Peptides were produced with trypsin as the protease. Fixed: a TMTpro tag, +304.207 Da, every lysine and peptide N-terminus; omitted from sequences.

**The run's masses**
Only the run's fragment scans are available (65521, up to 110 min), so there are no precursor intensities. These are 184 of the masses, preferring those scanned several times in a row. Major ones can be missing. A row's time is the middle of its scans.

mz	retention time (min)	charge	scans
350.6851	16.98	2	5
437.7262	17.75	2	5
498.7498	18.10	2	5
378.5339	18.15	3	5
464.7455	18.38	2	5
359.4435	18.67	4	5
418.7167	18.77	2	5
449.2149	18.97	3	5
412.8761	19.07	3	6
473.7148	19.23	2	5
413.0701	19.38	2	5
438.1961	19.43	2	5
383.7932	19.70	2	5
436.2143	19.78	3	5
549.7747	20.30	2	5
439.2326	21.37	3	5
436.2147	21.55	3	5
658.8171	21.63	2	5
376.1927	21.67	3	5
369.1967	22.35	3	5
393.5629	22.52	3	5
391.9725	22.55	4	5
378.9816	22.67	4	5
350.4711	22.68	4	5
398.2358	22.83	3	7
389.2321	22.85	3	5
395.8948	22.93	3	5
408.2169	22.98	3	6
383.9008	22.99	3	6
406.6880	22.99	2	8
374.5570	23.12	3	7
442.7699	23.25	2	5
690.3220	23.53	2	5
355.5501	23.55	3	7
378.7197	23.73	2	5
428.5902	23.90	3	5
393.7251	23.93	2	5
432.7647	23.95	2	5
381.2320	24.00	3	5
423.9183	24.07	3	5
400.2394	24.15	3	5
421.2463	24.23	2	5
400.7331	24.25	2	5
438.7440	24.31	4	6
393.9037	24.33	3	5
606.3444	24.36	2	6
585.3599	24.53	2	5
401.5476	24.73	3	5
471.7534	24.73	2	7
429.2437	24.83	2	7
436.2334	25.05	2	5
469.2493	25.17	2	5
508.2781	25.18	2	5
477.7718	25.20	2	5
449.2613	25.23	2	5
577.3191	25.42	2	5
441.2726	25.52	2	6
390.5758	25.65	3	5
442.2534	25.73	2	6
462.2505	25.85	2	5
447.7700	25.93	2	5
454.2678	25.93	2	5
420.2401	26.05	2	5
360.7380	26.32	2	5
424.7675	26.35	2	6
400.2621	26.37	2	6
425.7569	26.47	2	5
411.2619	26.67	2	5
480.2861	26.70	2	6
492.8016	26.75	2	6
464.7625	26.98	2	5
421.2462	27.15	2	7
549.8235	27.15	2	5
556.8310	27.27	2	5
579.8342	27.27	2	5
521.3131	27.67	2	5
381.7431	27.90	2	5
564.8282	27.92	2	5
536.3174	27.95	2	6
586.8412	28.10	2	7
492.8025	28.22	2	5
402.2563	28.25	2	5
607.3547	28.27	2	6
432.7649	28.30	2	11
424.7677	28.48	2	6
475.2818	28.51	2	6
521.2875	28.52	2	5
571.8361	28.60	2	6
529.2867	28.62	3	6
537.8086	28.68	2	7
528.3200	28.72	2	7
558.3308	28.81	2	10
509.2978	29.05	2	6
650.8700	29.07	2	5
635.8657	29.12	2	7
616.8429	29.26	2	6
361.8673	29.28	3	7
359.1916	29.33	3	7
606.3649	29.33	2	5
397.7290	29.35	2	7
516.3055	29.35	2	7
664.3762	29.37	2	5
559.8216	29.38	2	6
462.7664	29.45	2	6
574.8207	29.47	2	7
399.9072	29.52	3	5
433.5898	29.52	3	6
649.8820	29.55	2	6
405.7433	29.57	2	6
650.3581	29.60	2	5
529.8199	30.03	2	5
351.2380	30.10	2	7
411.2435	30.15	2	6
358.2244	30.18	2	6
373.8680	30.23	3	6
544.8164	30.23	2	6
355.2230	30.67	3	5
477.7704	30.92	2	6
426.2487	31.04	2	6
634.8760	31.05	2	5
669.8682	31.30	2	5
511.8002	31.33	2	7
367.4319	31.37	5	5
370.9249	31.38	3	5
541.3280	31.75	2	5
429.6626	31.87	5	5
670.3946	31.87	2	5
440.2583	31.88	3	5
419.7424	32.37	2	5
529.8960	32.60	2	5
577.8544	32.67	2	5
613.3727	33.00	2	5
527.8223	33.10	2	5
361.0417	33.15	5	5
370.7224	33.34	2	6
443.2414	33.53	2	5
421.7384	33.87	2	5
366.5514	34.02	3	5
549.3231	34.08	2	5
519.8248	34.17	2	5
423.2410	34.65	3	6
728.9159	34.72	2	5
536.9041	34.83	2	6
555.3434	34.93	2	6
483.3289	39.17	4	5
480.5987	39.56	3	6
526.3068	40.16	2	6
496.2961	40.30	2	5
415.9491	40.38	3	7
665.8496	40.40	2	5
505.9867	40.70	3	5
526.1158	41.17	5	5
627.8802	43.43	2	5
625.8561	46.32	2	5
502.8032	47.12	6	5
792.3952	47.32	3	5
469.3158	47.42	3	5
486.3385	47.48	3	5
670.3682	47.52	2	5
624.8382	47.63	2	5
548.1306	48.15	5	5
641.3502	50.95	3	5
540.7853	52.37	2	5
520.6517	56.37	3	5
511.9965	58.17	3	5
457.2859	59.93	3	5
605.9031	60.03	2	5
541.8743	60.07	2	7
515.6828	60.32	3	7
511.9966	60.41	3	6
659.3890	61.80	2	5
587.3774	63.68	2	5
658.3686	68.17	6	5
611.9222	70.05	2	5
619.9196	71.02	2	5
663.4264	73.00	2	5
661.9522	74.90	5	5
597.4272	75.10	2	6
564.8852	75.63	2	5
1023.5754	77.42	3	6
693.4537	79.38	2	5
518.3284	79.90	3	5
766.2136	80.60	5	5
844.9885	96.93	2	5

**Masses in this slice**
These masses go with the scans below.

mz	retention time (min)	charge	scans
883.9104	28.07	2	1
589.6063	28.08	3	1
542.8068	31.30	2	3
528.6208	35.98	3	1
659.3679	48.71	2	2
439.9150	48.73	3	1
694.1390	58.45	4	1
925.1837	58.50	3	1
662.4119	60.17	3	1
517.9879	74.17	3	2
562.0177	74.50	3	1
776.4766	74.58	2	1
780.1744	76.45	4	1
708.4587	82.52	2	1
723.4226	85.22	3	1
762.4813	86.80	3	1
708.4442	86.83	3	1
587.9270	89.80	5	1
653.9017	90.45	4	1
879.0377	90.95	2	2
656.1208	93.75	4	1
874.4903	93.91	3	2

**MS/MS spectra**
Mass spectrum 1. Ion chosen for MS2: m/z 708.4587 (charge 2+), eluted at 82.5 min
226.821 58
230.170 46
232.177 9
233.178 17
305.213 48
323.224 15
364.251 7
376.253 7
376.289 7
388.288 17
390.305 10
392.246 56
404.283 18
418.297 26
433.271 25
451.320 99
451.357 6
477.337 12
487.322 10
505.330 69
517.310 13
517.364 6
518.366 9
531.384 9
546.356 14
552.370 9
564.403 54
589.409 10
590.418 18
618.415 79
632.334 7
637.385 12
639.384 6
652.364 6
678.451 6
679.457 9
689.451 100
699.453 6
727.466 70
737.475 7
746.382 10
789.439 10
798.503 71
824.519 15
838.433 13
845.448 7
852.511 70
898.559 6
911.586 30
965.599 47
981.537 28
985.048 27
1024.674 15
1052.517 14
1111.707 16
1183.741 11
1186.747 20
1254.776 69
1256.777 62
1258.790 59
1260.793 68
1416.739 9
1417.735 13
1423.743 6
Best hit: SLIAYLK (confidence 0.99)
Ions assigned:
689.45  b4
451.32  y1
618.42  b3
798.50  y4
727.47  y3
852.51  b5
505.33  b2
392.25  b1
564.40  y2
305.21  whole tag
965.60  b6
911.59  y5
590.42  a3
1024.67  y6
824.52  a5
477.34  a2
487.32  b2-H2O
364.25  a1
699.45  precursor-H2O²⁺

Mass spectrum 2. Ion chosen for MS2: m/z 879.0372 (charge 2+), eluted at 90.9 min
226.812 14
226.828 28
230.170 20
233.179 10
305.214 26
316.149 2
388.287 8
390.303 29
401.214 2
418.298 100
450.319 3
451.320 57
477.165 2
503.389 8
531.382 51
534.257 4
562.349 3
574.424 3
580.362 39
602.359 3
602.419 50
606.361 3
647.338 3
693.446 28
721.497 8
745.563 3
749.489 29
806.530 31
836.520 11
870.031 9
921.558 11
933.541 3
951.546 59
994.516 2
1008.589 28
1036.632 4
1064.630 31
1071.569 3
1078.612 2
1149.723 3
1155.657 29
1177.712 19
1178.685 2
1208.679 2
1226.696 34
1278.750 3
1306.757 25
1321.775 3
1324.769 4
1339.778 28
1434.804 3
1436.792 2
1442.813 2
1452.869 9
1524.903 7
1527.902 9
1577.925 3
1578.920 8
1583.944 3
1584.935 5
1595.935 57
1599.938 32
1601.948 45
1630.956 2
Best hit: LIAFSDLLEK (confidence 0.99)
Ions assigned:
418.30  b1
951.55  b6
451.32  y1
531.38  b2
602.42  b3
580.36  y2
1226.70  y8
806.53  y4
1064.63  b7
390.30  a1
1155.66  y7
749.49  b4
1008.59  y6
1339.78  y9
693.45  y3
305.21  whole tag
1306.76  b9
1177.71  b8
921.56  y5
836.52  b5
870.03  precursor-H2O²⁺
721.50  a4
503.39  a2
1036.63  a7
574.42  a3
1321.78  y9-H2O
933.54  b6-H2O
1149.72  a8
562.35  y2-H2O
1208.68  y8-H2O
316.15  internal SDL

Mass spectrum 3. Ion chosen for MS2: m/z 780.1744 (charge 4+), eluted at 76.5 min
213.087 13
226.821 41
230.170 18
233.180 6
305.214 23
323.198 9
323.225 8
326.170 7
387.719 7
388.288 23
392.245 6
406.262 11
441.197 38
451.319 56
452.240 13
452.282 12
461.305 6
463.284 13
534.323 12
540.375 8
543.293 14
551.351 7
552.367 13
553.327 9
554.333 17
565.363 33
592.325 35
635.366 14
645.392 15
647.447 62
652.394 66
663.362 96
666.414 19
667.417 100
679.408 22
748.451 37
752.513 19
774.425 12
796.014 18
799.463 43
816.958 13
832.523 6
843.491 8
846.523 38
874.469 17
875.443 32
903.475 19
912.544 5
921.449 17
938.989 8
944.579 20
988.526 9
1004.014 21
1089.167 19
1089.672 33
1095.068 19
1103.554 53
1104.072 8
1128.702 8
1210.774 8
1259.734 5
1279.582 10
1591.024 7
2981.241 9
Best hit: SAEAPDLDPKDEEVTLFSNK (confidence 0.99)
Ions assigned:
663.36  b4
652.39  y3
451.32  y1
1103.55  b8
799.46  y4
441.20  internal PDLD
592.33  b3
565.36  y2
875.44  b6
305.21  whole tag
903.48  internal PKDEE
1095.07  b15-NH3²⁺
874.47  b11²⁺
645.39  internal DPK
635.37  y3-NH3
463.28  b2
816.96  b10²⁺
774.43  internal PKDE
988.53  b7
938.99  b12²⁺
326.17  internal PDL
392.25  b1
912.54  y5
Likely interfering peptide: TGALTPVAIMKPVK/3 at m/z 780.16, with b3 534.32, b5 748.45, b7 944.58, y5 1210.77, b10 1259.73, y9 1591.02

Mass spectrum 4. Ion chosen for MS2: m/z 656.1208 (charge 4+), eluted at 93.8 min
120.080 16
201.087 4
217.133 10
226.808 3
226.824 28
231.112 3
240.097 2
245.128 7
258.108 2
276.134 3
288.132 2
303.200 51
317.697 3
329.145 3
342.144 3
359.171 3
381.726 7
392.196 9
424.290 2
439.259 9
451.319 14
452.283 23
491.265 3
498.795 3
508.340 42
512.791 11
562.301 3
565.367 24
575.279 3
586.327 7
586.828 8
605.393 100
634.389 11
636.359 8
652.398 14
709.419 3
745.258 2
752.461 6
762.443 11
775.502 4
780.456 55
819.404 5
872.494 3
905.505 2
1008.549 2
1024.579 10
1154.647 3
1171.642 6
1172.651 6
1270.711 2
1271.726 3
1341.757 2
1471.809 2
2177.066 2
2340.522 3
Best hit: FLSQPFFVAEQFTGLPGK (confidence 0.99)
Ions assigned:
605.39  y3
780.46  b4
303.20  y3²⁺
508.34  y2
565.37  b2
452.28  b1
120.08  imm. F
451.32  y1
652.40  b3
634.39  b3-H2O
762.44  b4-H2O
1024.58  b6
217.13  internal PF-CO
392.20  internal PFF
245.13  internal PF
752.46  a4
1172.65  b7 iso1
1171.64  b7
201.09  internal AE
775.50  y5
329.15  internal AEQ
491.27  internal PFFV
562.30  internal PFFVA
276.13  internal QF
1341.76  b9
424.29  a1
1270.71  b8
240.10  internal EQ-H2O
258.11  internal EQ

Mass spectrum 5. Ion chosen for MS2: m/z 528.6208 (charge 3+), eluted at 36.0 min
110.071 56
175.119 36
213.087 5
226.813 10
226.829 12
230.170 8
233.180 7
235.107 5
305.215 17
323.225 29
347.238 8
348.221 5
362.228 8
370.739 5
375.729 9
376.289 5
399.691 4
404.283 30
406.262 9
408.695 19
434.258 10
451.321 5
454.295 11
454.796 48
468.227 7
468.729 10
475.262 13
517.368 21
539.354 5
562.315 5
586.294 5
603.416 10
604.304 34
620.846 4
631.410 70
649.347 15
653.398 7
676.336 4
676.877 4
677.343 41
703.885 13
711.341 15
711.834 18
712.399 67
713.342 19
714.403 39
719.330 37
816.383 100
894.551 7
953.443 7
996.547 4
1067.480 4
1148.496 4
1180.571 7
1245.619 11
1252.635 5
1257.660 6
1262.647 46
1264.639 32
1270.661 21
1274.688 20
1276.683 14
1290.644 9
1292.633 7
Best hit: VLNHPDETQAR (confidence 0.99)
Ions assigned:
816.38  y7
631.41  b3
110.07  imm. H
719.33  y6
175.12  y1
604.30  y5
404.28  b1
517.37  b2
408.70  y7²⁺
305.22  whole tag
475.26  y4
603.42  a3
375.73  b4-H2O²⁺
1180.57  y10
953.44  y8
376.29  a1
586.29  y5-H2O
213.09  internal PD
399.69  y7-H2O²⁺
1067.48  y9

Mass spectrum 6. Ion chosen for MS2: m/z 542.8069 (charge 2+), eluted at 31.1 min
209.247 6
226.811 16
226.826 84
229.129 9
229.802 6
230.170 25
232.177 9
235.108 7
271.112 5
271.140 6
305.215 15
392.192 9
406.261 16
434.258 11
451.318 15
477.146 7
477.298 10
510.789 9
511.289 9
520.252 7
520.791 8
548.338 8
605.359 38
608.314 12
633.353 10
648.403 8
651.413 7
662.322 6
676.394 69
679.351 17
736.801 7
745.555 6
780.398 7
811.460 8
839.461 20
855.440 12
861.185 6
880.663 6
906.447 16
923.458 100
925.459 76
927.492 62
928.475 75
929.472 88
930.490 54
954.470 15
Best hit: TAAGAYAR (confidence 0.99)
Ions assigned:
676.39  b5
605.36  b4
839.46  b6
679.35  y7
406.26  b1
305.22  whole tag
608.31  y6
477.30  b2
229.13  y2-NH3
392.19  y3-NH3
648.40  a5
548.34  b3
811.46  a6
520.25  y5-NH3
662.32  y7-NH3
271.14  internal AAGA

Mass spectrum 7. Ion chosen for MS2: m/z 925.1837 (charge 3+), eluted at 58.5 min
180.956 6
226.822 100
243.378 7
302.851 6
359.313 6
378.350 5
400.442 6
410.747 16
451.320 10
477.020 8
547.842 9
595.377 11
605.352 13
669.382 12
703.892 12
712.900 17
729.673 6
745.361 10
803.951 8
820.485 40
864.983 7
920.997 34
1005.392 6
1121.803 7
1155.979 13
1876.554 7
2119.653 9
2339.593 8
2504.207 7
Best hit: KDIEDGASVTTDLPQGSK (confidence 0.90)
Ions assigned:
820.49  y5
921.00  b12²⁺
712.90  b8²⁺
410.75  y5²⁺
605.35  b5²⁺
703.89  b8-H2O²⁺
669.38  b7²⁺
595.38  y3
451.32  y1
547.84  b4²⁺
803.95  b10-H2O²⁺

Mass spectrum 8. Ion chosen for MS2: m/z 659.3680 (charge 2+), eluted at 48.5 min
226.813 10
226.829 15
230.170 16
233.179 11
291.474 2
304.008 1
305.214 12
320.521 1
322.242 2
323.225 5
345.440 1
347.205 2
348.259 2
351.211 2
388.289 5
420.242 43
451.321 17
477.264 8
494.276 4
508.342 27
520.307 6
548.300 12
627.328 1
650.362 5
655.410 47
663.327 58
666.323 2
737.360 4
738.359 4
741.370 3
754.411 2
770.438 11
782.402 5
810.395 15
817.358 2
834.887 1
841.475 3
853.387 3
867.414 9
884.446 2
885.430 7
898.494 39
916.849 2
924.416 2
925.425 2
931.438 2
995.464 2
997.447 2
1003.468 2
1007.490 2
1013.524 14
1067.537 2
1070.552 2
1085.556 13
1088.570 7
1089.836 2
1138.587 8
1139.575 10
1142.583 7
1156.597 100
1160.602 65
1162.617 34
Best hit: N[Deamidated]GADFGK (confidence 0.99)
Ions assigned:
663.33  b4
655.41  y3
420.24  b1
898.49  y6
508.34  y2
451.32  y1
810.40  b5
548.30  b3
305.21  whole tag
770.44  y4
867.41  b6
477.26  b2
520.31  a3
782.40  a5
650.36  precursor-H2O²⁺
841.48  y5

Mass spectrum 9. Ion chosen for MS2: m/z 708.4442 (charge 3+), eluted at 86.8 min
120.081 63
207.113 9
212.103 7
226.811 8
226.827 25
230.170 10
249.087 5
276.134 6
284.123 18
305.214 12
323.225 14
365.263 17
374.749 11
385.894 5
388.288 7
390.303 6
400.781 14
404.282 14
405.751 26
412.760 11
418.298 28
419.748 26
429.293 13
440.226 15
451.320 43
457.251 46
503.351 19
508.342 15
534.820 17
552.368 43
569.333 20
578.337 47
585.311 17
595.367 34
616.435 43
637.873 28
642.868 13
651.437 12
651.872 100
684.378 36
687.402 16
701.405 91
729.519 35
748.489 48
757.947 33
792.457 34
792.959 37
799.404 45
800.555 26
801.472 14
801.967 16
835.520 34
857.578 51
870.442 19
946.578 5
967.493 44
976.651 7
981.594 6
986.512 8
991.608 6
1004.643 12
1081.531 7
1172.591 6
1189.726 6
Best hit: VVILAGFQGVSPVTK (confidence 0.90)
Ions assigned:
120.08  imm. F
857.58  b6
748.49  y4
616.44  b3
451.32  y1
552.37  y2
729.52  b4
835.52  y5
800.56  b5
503.35  b2
404.28  b1
651.44  y3
305.21  whole tag
1004.64  b7
374.75  y4²⁺
976.65  a7
1189.73  b9
991.61  y7
276.13  internal AGF

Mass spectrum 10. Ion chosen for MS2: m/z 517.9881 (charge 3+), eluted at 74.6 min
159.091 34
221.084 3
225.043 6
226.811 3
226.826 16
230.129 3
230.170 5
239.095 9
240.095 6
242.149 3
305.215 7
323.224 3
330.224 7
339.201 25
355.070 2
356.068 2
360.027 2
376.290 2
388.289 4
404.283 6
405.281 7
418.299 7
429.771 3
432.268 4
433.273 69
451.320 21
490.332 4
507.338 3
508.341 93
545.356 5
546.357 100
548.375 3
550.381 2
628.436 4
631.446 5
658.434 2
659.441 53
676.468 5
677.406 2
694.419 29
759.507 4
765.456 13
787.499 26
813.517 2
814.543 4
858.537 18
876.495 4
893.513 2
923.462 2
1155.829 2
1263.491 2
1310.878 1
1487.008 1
Best hit: QILQAWGK (confidence 0.99)
Ions assigned:
546.36  b2
508.34  y2
433.27  b1
659.44  b3
159.09  imm. W
694.42  y3
787.50  b4
339.20  y3-NH3²⁺
451.32  y1
858.54  b5
765.46  y4
405.28  a1
305.22  whole tag
631.45  a3
759.51  a4
490.33  y2-H2O
876.50  y5-NH3
242.15  internal LQ
893.51  y5

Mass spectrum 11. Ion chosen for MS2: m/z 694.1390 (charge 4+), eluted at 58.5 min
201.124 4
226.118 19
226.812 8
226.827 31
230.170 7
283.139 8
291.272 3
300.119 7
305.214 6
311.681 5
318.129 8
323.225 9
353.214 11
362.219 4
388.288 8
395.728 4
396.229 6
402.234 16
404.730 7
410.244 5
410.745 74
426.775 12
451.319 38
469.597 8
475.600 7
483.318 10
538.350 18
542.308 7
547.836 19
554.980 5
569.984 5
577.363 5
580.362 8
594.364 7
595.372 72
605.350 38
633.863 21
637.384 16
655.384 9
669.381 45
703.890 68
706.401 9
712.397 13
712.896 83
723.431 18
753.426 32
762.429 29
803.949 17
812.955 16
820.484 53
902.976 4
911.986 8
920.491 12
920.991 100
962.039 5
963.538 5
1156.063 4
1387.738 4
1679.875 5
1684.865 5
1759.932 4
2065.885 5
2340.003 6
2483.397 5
The same neutral mass as scan 7, in a different charge state and at about the same time. Recurring here: scan 7's b5²⁺, b7²⁺, b8²⁺, b12²⁺, y1, y3, y5 and y5²⁺.
Best hit: KDIEDGASVTTDLPQGSK (confidence 0.99)
Ions assigned:
920.99  b12²⁺
712.90  b8²⁺
410.75  y5²⁺
595.37  y3
703.89  b8-H2O²⁺
820.48  y5
669.38  b7²⁺
451.32  y1
605.35  b5²⁺
753.43  b9-H2O²⁺
762.43  b9²⁺
633.86  b6²⁺
547.84  b4²⁺
226.12  internal PQ
723.43  y4
538.35  y2
803.95  b10-H2O²⁺
402.23  y5-NH3²⁺
812.96  b10²⁺
426.78  b2²⁺
353.21  y4-H2O²⁺
483.32  b3²⁺
706.40  y4-NH3
318.13  internal TTD
283.14  internal PQG
911.99  b12-H2O²⁺
300.12  internal TTD-H2O
305.21  whole tag
577.36  y3-H2O
1679.88  y14
362.22  y4²⁺
201.12  internal VT

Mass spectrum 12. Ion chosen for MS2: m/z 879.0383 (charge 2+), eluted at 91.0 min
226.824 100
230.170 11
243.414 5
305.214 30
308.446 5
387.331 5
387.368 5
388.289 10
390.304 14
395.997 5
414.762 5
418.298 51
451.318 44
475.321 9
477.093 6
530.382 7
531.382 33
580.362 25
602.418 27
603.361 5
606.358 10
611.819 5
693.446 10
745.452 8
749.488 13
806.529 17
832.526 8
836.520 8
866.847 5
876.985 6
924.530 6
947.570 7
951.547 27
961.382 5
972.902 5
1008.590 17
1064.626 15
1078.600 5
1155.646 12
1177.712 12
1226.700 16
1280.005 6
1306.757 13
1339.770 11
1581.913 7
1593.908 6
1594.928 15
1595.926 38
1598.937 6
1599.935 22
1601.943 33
The same precursor as scan 2 and at about the same time. Shared peaks include that scan's b9, y1, y2, y3, y4, y6, y8 and y9.
Best hit: LIAFSDLLEK (confidence 0.99)
Ions assigned:
418.30  b1
451.32  y1
531.38  b2
305.21  whole tag
951.55  b6
602.42  b3
580.36  y2
806.53  y4
1008.59  y6
1226.70  y8
1064.63  b7
390.30  a1
749.49  b4
1306.76  b9
1177.71  b8
1339.77  y9
693.45  y3
836.52  b5

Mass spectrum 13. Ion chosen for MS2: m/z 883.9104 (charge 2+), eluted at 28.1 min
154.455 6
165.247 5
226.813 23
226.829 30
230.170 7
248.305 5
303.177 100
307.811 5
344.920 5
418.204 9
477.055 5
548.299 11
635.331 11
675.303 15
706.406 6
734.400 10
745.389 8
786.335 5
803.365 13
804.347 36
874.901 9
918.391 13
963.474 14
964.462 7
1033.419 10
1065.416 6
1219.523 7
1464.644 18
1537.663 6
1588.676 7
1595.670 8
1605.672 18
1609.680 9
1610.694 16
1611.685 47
Best hit: GGESVN[Deamidated]DQGAEDQR (confidence 0.95)
Ions assigned:
303.18  y2
1464.64  b12
675.30  y6
803.37  y7
918.39  y8
635.33  b4
548.30  b3
734.40  b5
1033.42  y9
418.20  y3
874.90  precursor-H2O²⁺
964.46  b7
1219.52  y11
706.41  a5
786.34  y7-NH3

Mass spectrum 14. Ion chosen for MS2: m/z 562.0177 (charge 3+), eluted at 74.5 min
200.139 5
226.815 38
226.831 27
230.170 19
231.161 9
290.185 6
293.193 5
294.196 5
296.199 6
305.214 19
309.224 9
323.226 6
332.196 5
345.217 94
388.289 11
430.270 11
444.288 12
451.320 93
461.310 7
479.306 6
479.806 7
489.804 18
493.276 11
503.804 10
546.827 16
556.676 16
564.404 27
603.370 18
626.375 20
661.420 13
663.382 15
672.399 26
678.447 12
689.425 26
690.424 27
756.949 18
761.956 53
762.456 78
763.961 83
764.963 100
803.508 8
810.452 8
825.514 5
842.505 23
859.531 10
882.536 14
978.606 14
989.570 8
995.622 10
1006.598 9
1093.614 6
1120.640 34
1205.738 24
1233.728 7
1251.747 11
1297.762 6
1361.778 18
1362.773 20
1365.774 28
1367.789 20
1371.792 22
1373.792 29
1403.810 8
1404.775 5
Best hit: RIDLGFNLK (confidence 0.99)
Ions assigned:
345.22  b3²⁺
451.32  y1
1120.64  b7
564.40  y2
689.43  b3
672.40  b3-NH3
1205.74  a8
842.51  b5-NH3
305.21  whole tag
489.80  y6-NH3²⁺
546.83  y7-H2O²⁺
978.61  a6
882.54  y5
678.45  y3
430.27  b5²⁺
995.62  y6
503.80  b6²⁺
859.53  b5
231.16  b1²⁺
1006.60  b6
989.57  b6-NH3
1233.73  b8
461.31  b1
1093.61  y7-NH3
825.51  y4

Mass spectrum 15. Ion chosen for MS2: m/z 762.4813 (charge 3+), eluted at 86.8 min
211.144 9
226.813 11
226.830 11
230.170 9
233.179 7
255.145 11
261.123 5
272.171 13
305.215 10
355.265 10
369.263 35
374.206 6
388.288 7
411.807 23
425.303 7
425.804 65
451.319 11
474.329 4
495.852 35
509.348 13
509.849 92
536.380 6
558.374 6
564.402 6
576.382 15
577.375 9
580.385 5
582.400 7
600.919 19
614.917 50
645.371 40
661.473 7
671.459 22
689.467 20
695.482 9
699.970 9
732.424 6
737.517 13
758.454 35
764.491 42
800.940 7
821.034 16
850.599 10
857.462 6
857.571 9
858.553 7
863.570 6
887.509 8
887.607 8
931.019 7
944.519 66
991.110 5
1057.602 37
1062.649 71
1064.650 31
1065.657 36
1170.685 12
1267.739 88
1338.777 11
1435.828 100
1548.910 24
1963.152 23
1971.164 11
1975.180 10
Best hit: KLPAPLIGELPYLPR (confidence 0.99)
Ions assigned:
1435.83  y13
509.85  b4²⁺
1267.74  y11
944.52  y8
425.80  b2²⁺
614.92  b6²⁺
764.49  b9²⁺
645.37  y5
1057.60  y9
758.45  y6
369.26  b1²⁺
1548.91  y14
671.46  b7²⁺
821.03  b10²⁺
737.52  b1
272.17  y2
1170.69  y10
255.15  y2-NH3
1338.78  y12
850.60  b2
305.22  whole tag
699.97  b8²⁺
211.14  internal LP
558.37  b5²⁺
374.21  internal LPY
261.12  internal PY
474.33  b3²⁺

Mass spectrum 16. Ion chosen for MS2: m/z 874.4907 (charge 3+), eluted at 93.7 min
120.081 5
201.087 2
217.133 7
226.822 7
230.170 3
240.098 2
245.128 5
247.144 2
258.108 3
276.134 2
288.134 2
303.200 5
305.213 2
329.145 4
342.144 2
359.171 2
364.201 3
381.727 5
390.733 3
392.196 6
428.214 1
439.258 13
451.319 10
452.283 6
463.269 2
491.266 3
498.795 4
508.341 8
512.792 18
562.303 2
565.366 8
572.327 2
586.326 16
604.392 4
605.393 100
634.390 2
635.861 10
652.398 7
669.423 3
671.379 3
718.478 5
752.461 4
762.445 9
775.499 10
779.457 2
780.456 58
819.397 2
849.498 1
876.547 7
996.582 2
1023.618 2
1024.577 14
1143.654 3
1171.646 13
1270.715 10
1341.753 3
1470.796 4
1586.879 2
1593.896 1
Same neutral mass as scan 4, at another charge and at about the same time. The peaks in common include that scan's b7, b8, b9, y1, y2, y3, y3²⁺ and y5.
Best hit: FLSQPFFVAEQFTGLPGK (confidence 0.99)
Ions assigned:
605.39  y3
780.46  b4
1024.58  b6
1171.65  b7
1270.72  b8
451.32  y1
775.50  y5
762.45  b4-H2O
565.37  b2
508.34  y2
652.40  b3
876.55  y6
217.13  internal PF-CO
392.20  internal PFF
452.28  b1
303.20  y3²⁺
120.08  imm. F
245.13  internal PF
718.48  y4
752.46  a4
329.15  internal AEQ
1470.80  b10
1341.75  b9
1143.65  a7
491.27  internal PFFV
258.11  internal EQ
240.10  internal EQ-H2O
201.09  internal AE
634.39  b3-H2O
1023.62  y7
305.21  whole tag
996.58  a6
562.30  internal PFFVA
276.13  internal QF
247.14  internal FV
428.21  internal VAEQ

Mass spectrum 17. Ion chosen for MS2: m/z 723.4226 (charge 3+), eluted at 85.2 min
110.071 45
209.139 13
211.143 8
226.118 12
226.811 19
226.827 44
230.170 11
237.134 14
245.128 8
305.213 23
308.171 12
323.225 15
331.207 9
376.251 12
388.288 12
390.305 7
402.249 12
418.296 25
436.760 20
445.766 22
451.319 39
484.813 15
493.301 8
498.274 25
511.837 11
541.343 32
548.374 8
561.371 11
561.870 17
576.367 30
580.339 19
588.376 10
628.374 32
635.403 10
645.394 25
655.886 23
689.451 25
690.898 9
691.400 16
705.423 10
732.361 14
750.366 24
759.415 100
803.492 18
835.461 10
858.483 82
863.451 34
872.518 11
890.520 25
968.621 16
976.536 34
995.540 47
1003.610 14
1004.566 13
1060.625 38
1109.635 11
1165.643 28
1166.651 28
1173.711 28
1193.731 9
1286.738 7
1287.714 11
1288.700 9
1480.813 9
Best hit: IGTLNSLGLHVMSPIVGR (confidence 0.99)
Ions assigned:
759.42  y7
858.48  y8
995.54  y9
110.07  imm. H
1060.63  b8
541.34  y5
628.37  y6
576.37  b3
1173.71  b9
1166.65  y11 iso1
1165.64  y11
689.45  b4
418.30  b1
498.27  y9²⁺
890.52  b6
655.89  b10²⁺
305.21  whole tag
803.49  b5
1003.61  b7
237.13  internal HV
209.14  internal HV-CO
308.17  internal GLH
872.52  b6-H2O
705.42  b11²⁺
331.21  y3
548.37  a3
211.14  internal PI
390.31  a1

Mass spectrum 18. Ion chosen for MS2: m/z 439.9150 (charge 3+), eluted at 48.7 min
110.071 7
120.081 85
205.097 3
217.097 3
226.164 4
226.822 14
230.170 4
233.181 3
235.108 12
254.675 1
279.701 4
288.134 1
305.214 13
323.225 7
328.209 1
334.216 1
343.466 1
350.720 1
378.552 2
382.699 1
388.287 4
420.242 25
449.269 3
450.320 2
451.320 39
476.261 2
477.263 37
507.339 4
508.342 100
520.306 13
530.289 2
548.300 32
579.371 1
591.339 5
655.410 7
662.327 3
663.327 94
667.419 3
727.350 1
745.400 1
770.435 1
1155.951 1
The same neutral mass as scan 8, in a different charge state and at about the same time. Shared peaks include scan 8's b1, b2, b3, b4, y1, y2, y3 and y4.
Best hit: N[Deamidated]GADFGK (confidence 0.99)
Ions assigned:
508.34  y2
663.33  b4
120.08  imm. F
451.32  y1
477.26  b2
548.30  b3
420.24  b1
305.21  whole tag
520.31  a3
655.41  y3
226.16  y1²⁺
449.27  a2
205.10  internal FG
530.29  b3-H2O
254.68  y2²⁺
328.21  y3²⁺
770.44  y4

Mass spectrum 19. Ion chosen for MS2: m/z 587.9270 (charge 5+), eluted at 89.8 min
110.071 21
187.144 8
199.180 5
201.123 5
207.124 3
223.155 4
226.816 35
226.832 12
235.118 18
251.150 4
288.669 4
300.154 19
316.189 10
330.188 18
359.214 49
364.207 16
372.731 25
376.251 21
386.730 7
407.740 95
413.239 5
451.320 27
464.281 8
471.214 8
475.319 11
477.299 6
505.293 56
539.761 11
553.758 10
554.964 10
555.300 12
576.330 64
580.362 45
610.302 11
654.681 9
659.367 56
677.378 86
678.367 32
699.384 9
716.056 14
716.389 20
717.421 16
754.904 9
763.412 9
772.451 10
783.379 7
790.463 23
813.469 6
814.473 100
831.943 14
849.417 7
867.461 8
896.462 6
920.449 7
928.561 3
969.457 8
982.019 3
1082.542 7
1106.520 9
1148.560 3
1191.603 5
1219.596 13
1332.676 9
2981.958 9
Best hit: AEATILADIAHQFWHIPHEK (confidence 0.99)
Ions assigned:
814.47  y4
407.74  y4²⁺
677.38  b4
576.33  b3
505.29  b2
659.37  b4-H2O
359.21  y3²⁺
580.36  y2
451.32  y1
790.46  b5
376.25  b1
110.07  imm. H
716.39  y15³⁺ iso1
300.15  internal LAD
235.12  internal PH
717.42  y3
831.94  y10²⁺
716.06  y15³⁺
555.30  y10³⁺ iso1
772.45  b5-H2O
554.96  y10³⁺
754.90  y9-NH3²⁺
654.68  y13³⁺
763.41  y9²⁺
699.38  y8²⁺
867.46  y11²⁺
464.28  y5²⁺
471.21  internal FWH
477.30  a2
413.24  internal ILAD
223.16  internal HI-CO
251.15  internal HI
207.12  internal PH-CO

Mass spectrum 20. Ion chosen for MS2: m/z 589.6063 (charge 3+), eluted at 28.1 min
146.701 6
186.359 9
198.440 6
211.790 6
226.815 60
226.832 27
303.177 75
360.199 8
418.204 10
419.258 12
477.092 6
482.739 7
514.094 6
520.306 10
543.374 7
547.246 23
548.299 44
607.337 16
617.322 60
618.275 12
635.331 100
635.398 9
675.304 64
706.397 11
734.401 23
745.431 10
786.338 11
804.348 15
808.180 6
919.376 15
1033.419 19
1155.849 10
The same neutral mass as scan 13, at another charge and at about the same time. A modification may sit on another residue here, which would move the fragments between the two sites. Recurring here: scan 13's b3, b4, b5, y2, y3, y6 and y9.
Best hit: GGESVNDQ[Deamidated]GAEDQR (confidence 0.99)
Ions assigned:
635.33  b4
303.18  y2
675.30  y6
617.32  b4-H2O
548.30  b3
734.40  b5
547.25  y4
1033.42  y9
607.34  a4
919.38  y8
804.35  y7
419.26  b2
786.34  y7-H2O
418.20  y3
520.31  a3

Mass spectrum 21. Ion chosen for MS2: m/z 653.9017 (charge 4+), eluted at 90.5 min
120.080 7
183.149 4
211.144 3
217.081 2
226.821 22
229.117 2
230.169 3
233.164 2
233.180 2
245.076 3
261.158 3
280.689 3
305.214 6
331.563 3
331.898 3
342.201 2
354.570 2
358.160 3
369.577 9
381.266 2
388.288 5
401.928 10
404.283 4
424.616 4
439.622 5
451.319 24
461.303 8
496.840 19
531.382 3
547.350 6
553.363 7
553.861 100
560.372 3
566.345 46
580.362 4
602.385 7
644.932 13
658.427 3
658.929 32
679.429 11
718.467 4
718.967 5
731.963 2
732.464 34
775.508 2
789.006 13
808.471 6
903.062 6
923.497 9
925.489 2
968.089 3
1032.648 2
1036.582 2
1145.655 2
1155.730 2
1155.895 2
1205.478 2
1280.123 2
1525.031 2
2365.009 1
Best hit: VGVKNPLFLLDEIDK (confidence 0.99)
Ions assigned:
553.86  b5²⁺
566.35  y2
732.46  b8²⁺
658.93  b7²⁺
451.32  y1
496.84  b4²⁺
789.01  b9²⁺
679.43  y3
923.50  y5
461.30  b2
120.08  imm. F
602.39  b6²⁺
547.35  internal KN
305.21  whole tag
808.47  y4
903.06  b11²⁺
404.28  b1
183.15  internal PL-CO
358.16  internal LDE
245.08  internal DE
560.37  b3
211.14  internal PL
261.16  internal LF
342.20  internal LLD
233.16  internal LF-CO
229.12  internal LD
1036.58  y6
217.08  internal DE-CO

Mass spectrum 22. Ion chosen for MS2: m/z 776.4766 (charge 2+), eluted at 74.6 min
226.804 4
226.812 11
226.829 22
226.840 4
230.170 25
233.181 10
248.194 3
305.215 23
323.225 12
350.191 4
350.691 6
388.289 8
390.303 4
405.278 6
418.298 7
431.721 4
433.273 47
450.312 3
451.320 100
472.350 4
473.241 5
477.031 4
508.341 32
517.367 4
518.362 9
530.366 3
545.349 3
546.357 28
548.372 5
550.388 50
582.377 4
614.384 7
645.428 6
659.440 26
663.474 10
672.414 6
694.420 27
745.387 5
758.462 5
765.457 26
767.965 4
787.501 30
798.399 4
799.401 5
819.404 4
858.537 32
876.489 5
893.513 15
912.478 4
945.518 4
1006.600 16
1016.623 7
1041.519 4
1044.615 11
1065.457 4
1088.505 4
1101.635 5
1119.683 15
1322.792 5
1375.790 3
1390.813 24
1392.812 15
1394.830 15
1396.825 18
The same neutral mass as scan 10, in a different charge state and at about the same time. The peaks in common include that scan's b3, b4, b5, y1, y2, y3, y4 and y5.
Best hit: QILQAWGK (confidence 0.99)
Ions assigned:
451.32  y1
433.27  b1
508.34  y2
858.54  b5
787.50  b4
546.36  b2
694.42  y3
765.46  y4
659.44  b3
305.22  whole tag
1006.60  y6
1119.68  y7
893.51  y5
1044.62  b6
518.36  a2
1016.62  a6
405.28  a1
1101.64  b7
876.49  y5-NH3
767.97  precursor-NH3²⁺

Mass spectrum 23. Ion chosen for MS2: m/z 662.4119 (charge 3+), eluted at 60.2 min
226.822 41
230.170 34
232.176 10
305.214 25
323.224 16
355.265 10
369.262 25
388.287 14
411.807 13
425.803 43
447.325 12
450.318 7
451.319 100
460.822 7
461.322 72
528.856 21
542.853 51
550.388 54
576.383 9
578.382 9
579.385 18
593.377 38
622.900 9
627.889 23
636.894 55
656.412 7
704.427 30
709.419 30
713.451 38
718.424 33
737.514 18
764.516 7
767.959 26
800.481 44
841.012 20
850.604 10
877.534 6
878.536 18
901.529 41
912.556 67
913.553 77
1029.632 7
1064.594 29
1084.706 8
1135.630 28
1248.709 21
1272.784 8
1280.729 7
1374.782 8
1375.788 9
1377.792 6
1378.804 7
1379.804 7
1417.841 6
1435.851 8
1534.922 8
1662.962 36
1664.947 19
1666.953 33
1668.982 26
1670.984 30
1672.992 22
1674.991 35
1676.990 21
Best hit: KIAYTSYVK (confidence 0.99)
Ions assigned:
451.32  y1
461.32  b3²⁺
636.89  b6²⁺
550.39  y2
542.85  b4²⁺
800.48  y4
425.80  b2²⁺
901.53  y5
593.38  b5²⁺
713.45  y3
718.42  b7²⁺
709.42  b7-H2O²⁺
1064.59  y6
1135.63  y7
767.96  b8²⁺
305.21  whole tag
369.26  b1²⁺
627.89  b6-H2O²⁺
1248.71  y8
737.51  b1
850.60  b2
1534.92  b8
1435.85  b7
1272.78  b6
1084.71  b4
656.41  precursor-H2O³⁺
1417.84  b7-H2O

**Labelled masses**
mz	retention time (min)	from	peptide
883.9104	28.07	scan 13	GGESVN[Deamidated]DQGAEDQR
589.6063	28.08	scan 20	GGESVNDQ[Deamidated]GAEDQR
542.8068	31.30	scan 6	TAAGAYAR
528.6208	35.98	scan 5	VLNHPDETQAR
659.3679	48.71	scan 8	N[Deamidated]GADFGK
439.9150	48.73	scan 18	N[Deamidated]GADFGK
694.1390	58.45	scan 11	KDIEDGASVTTDLPQGSK
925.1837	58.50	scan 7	KDIEDGASVTTDLPQGSK
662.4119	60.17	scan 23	KIAYTSYVK
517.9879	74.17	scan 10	QILQAWGK
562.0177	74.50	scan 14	RIDLGFNLK
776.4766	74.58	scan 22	QILQAWGK
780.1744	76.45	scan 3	SAEAPDLDPKDEEVTLFSNK
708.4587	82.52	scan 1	SLIAYLK
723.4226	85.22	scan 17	IGTLNSLGLHVMSPIVGR
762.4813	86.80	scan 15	KLPAPLIGELPYLPR
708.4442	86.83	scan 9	VVILAGFQGVSPVTK
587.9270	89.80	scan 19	AEATILADIAHQFWHIPHEK
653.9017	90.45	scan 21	VGVKNPLFLLDEIDK
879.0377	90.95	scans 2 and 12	LIAFSDLLEK
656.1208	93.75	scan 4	FLSQPFFVAEQFTGLPGK
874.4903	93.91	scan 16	FLSQPFFVAEQFTGLPGK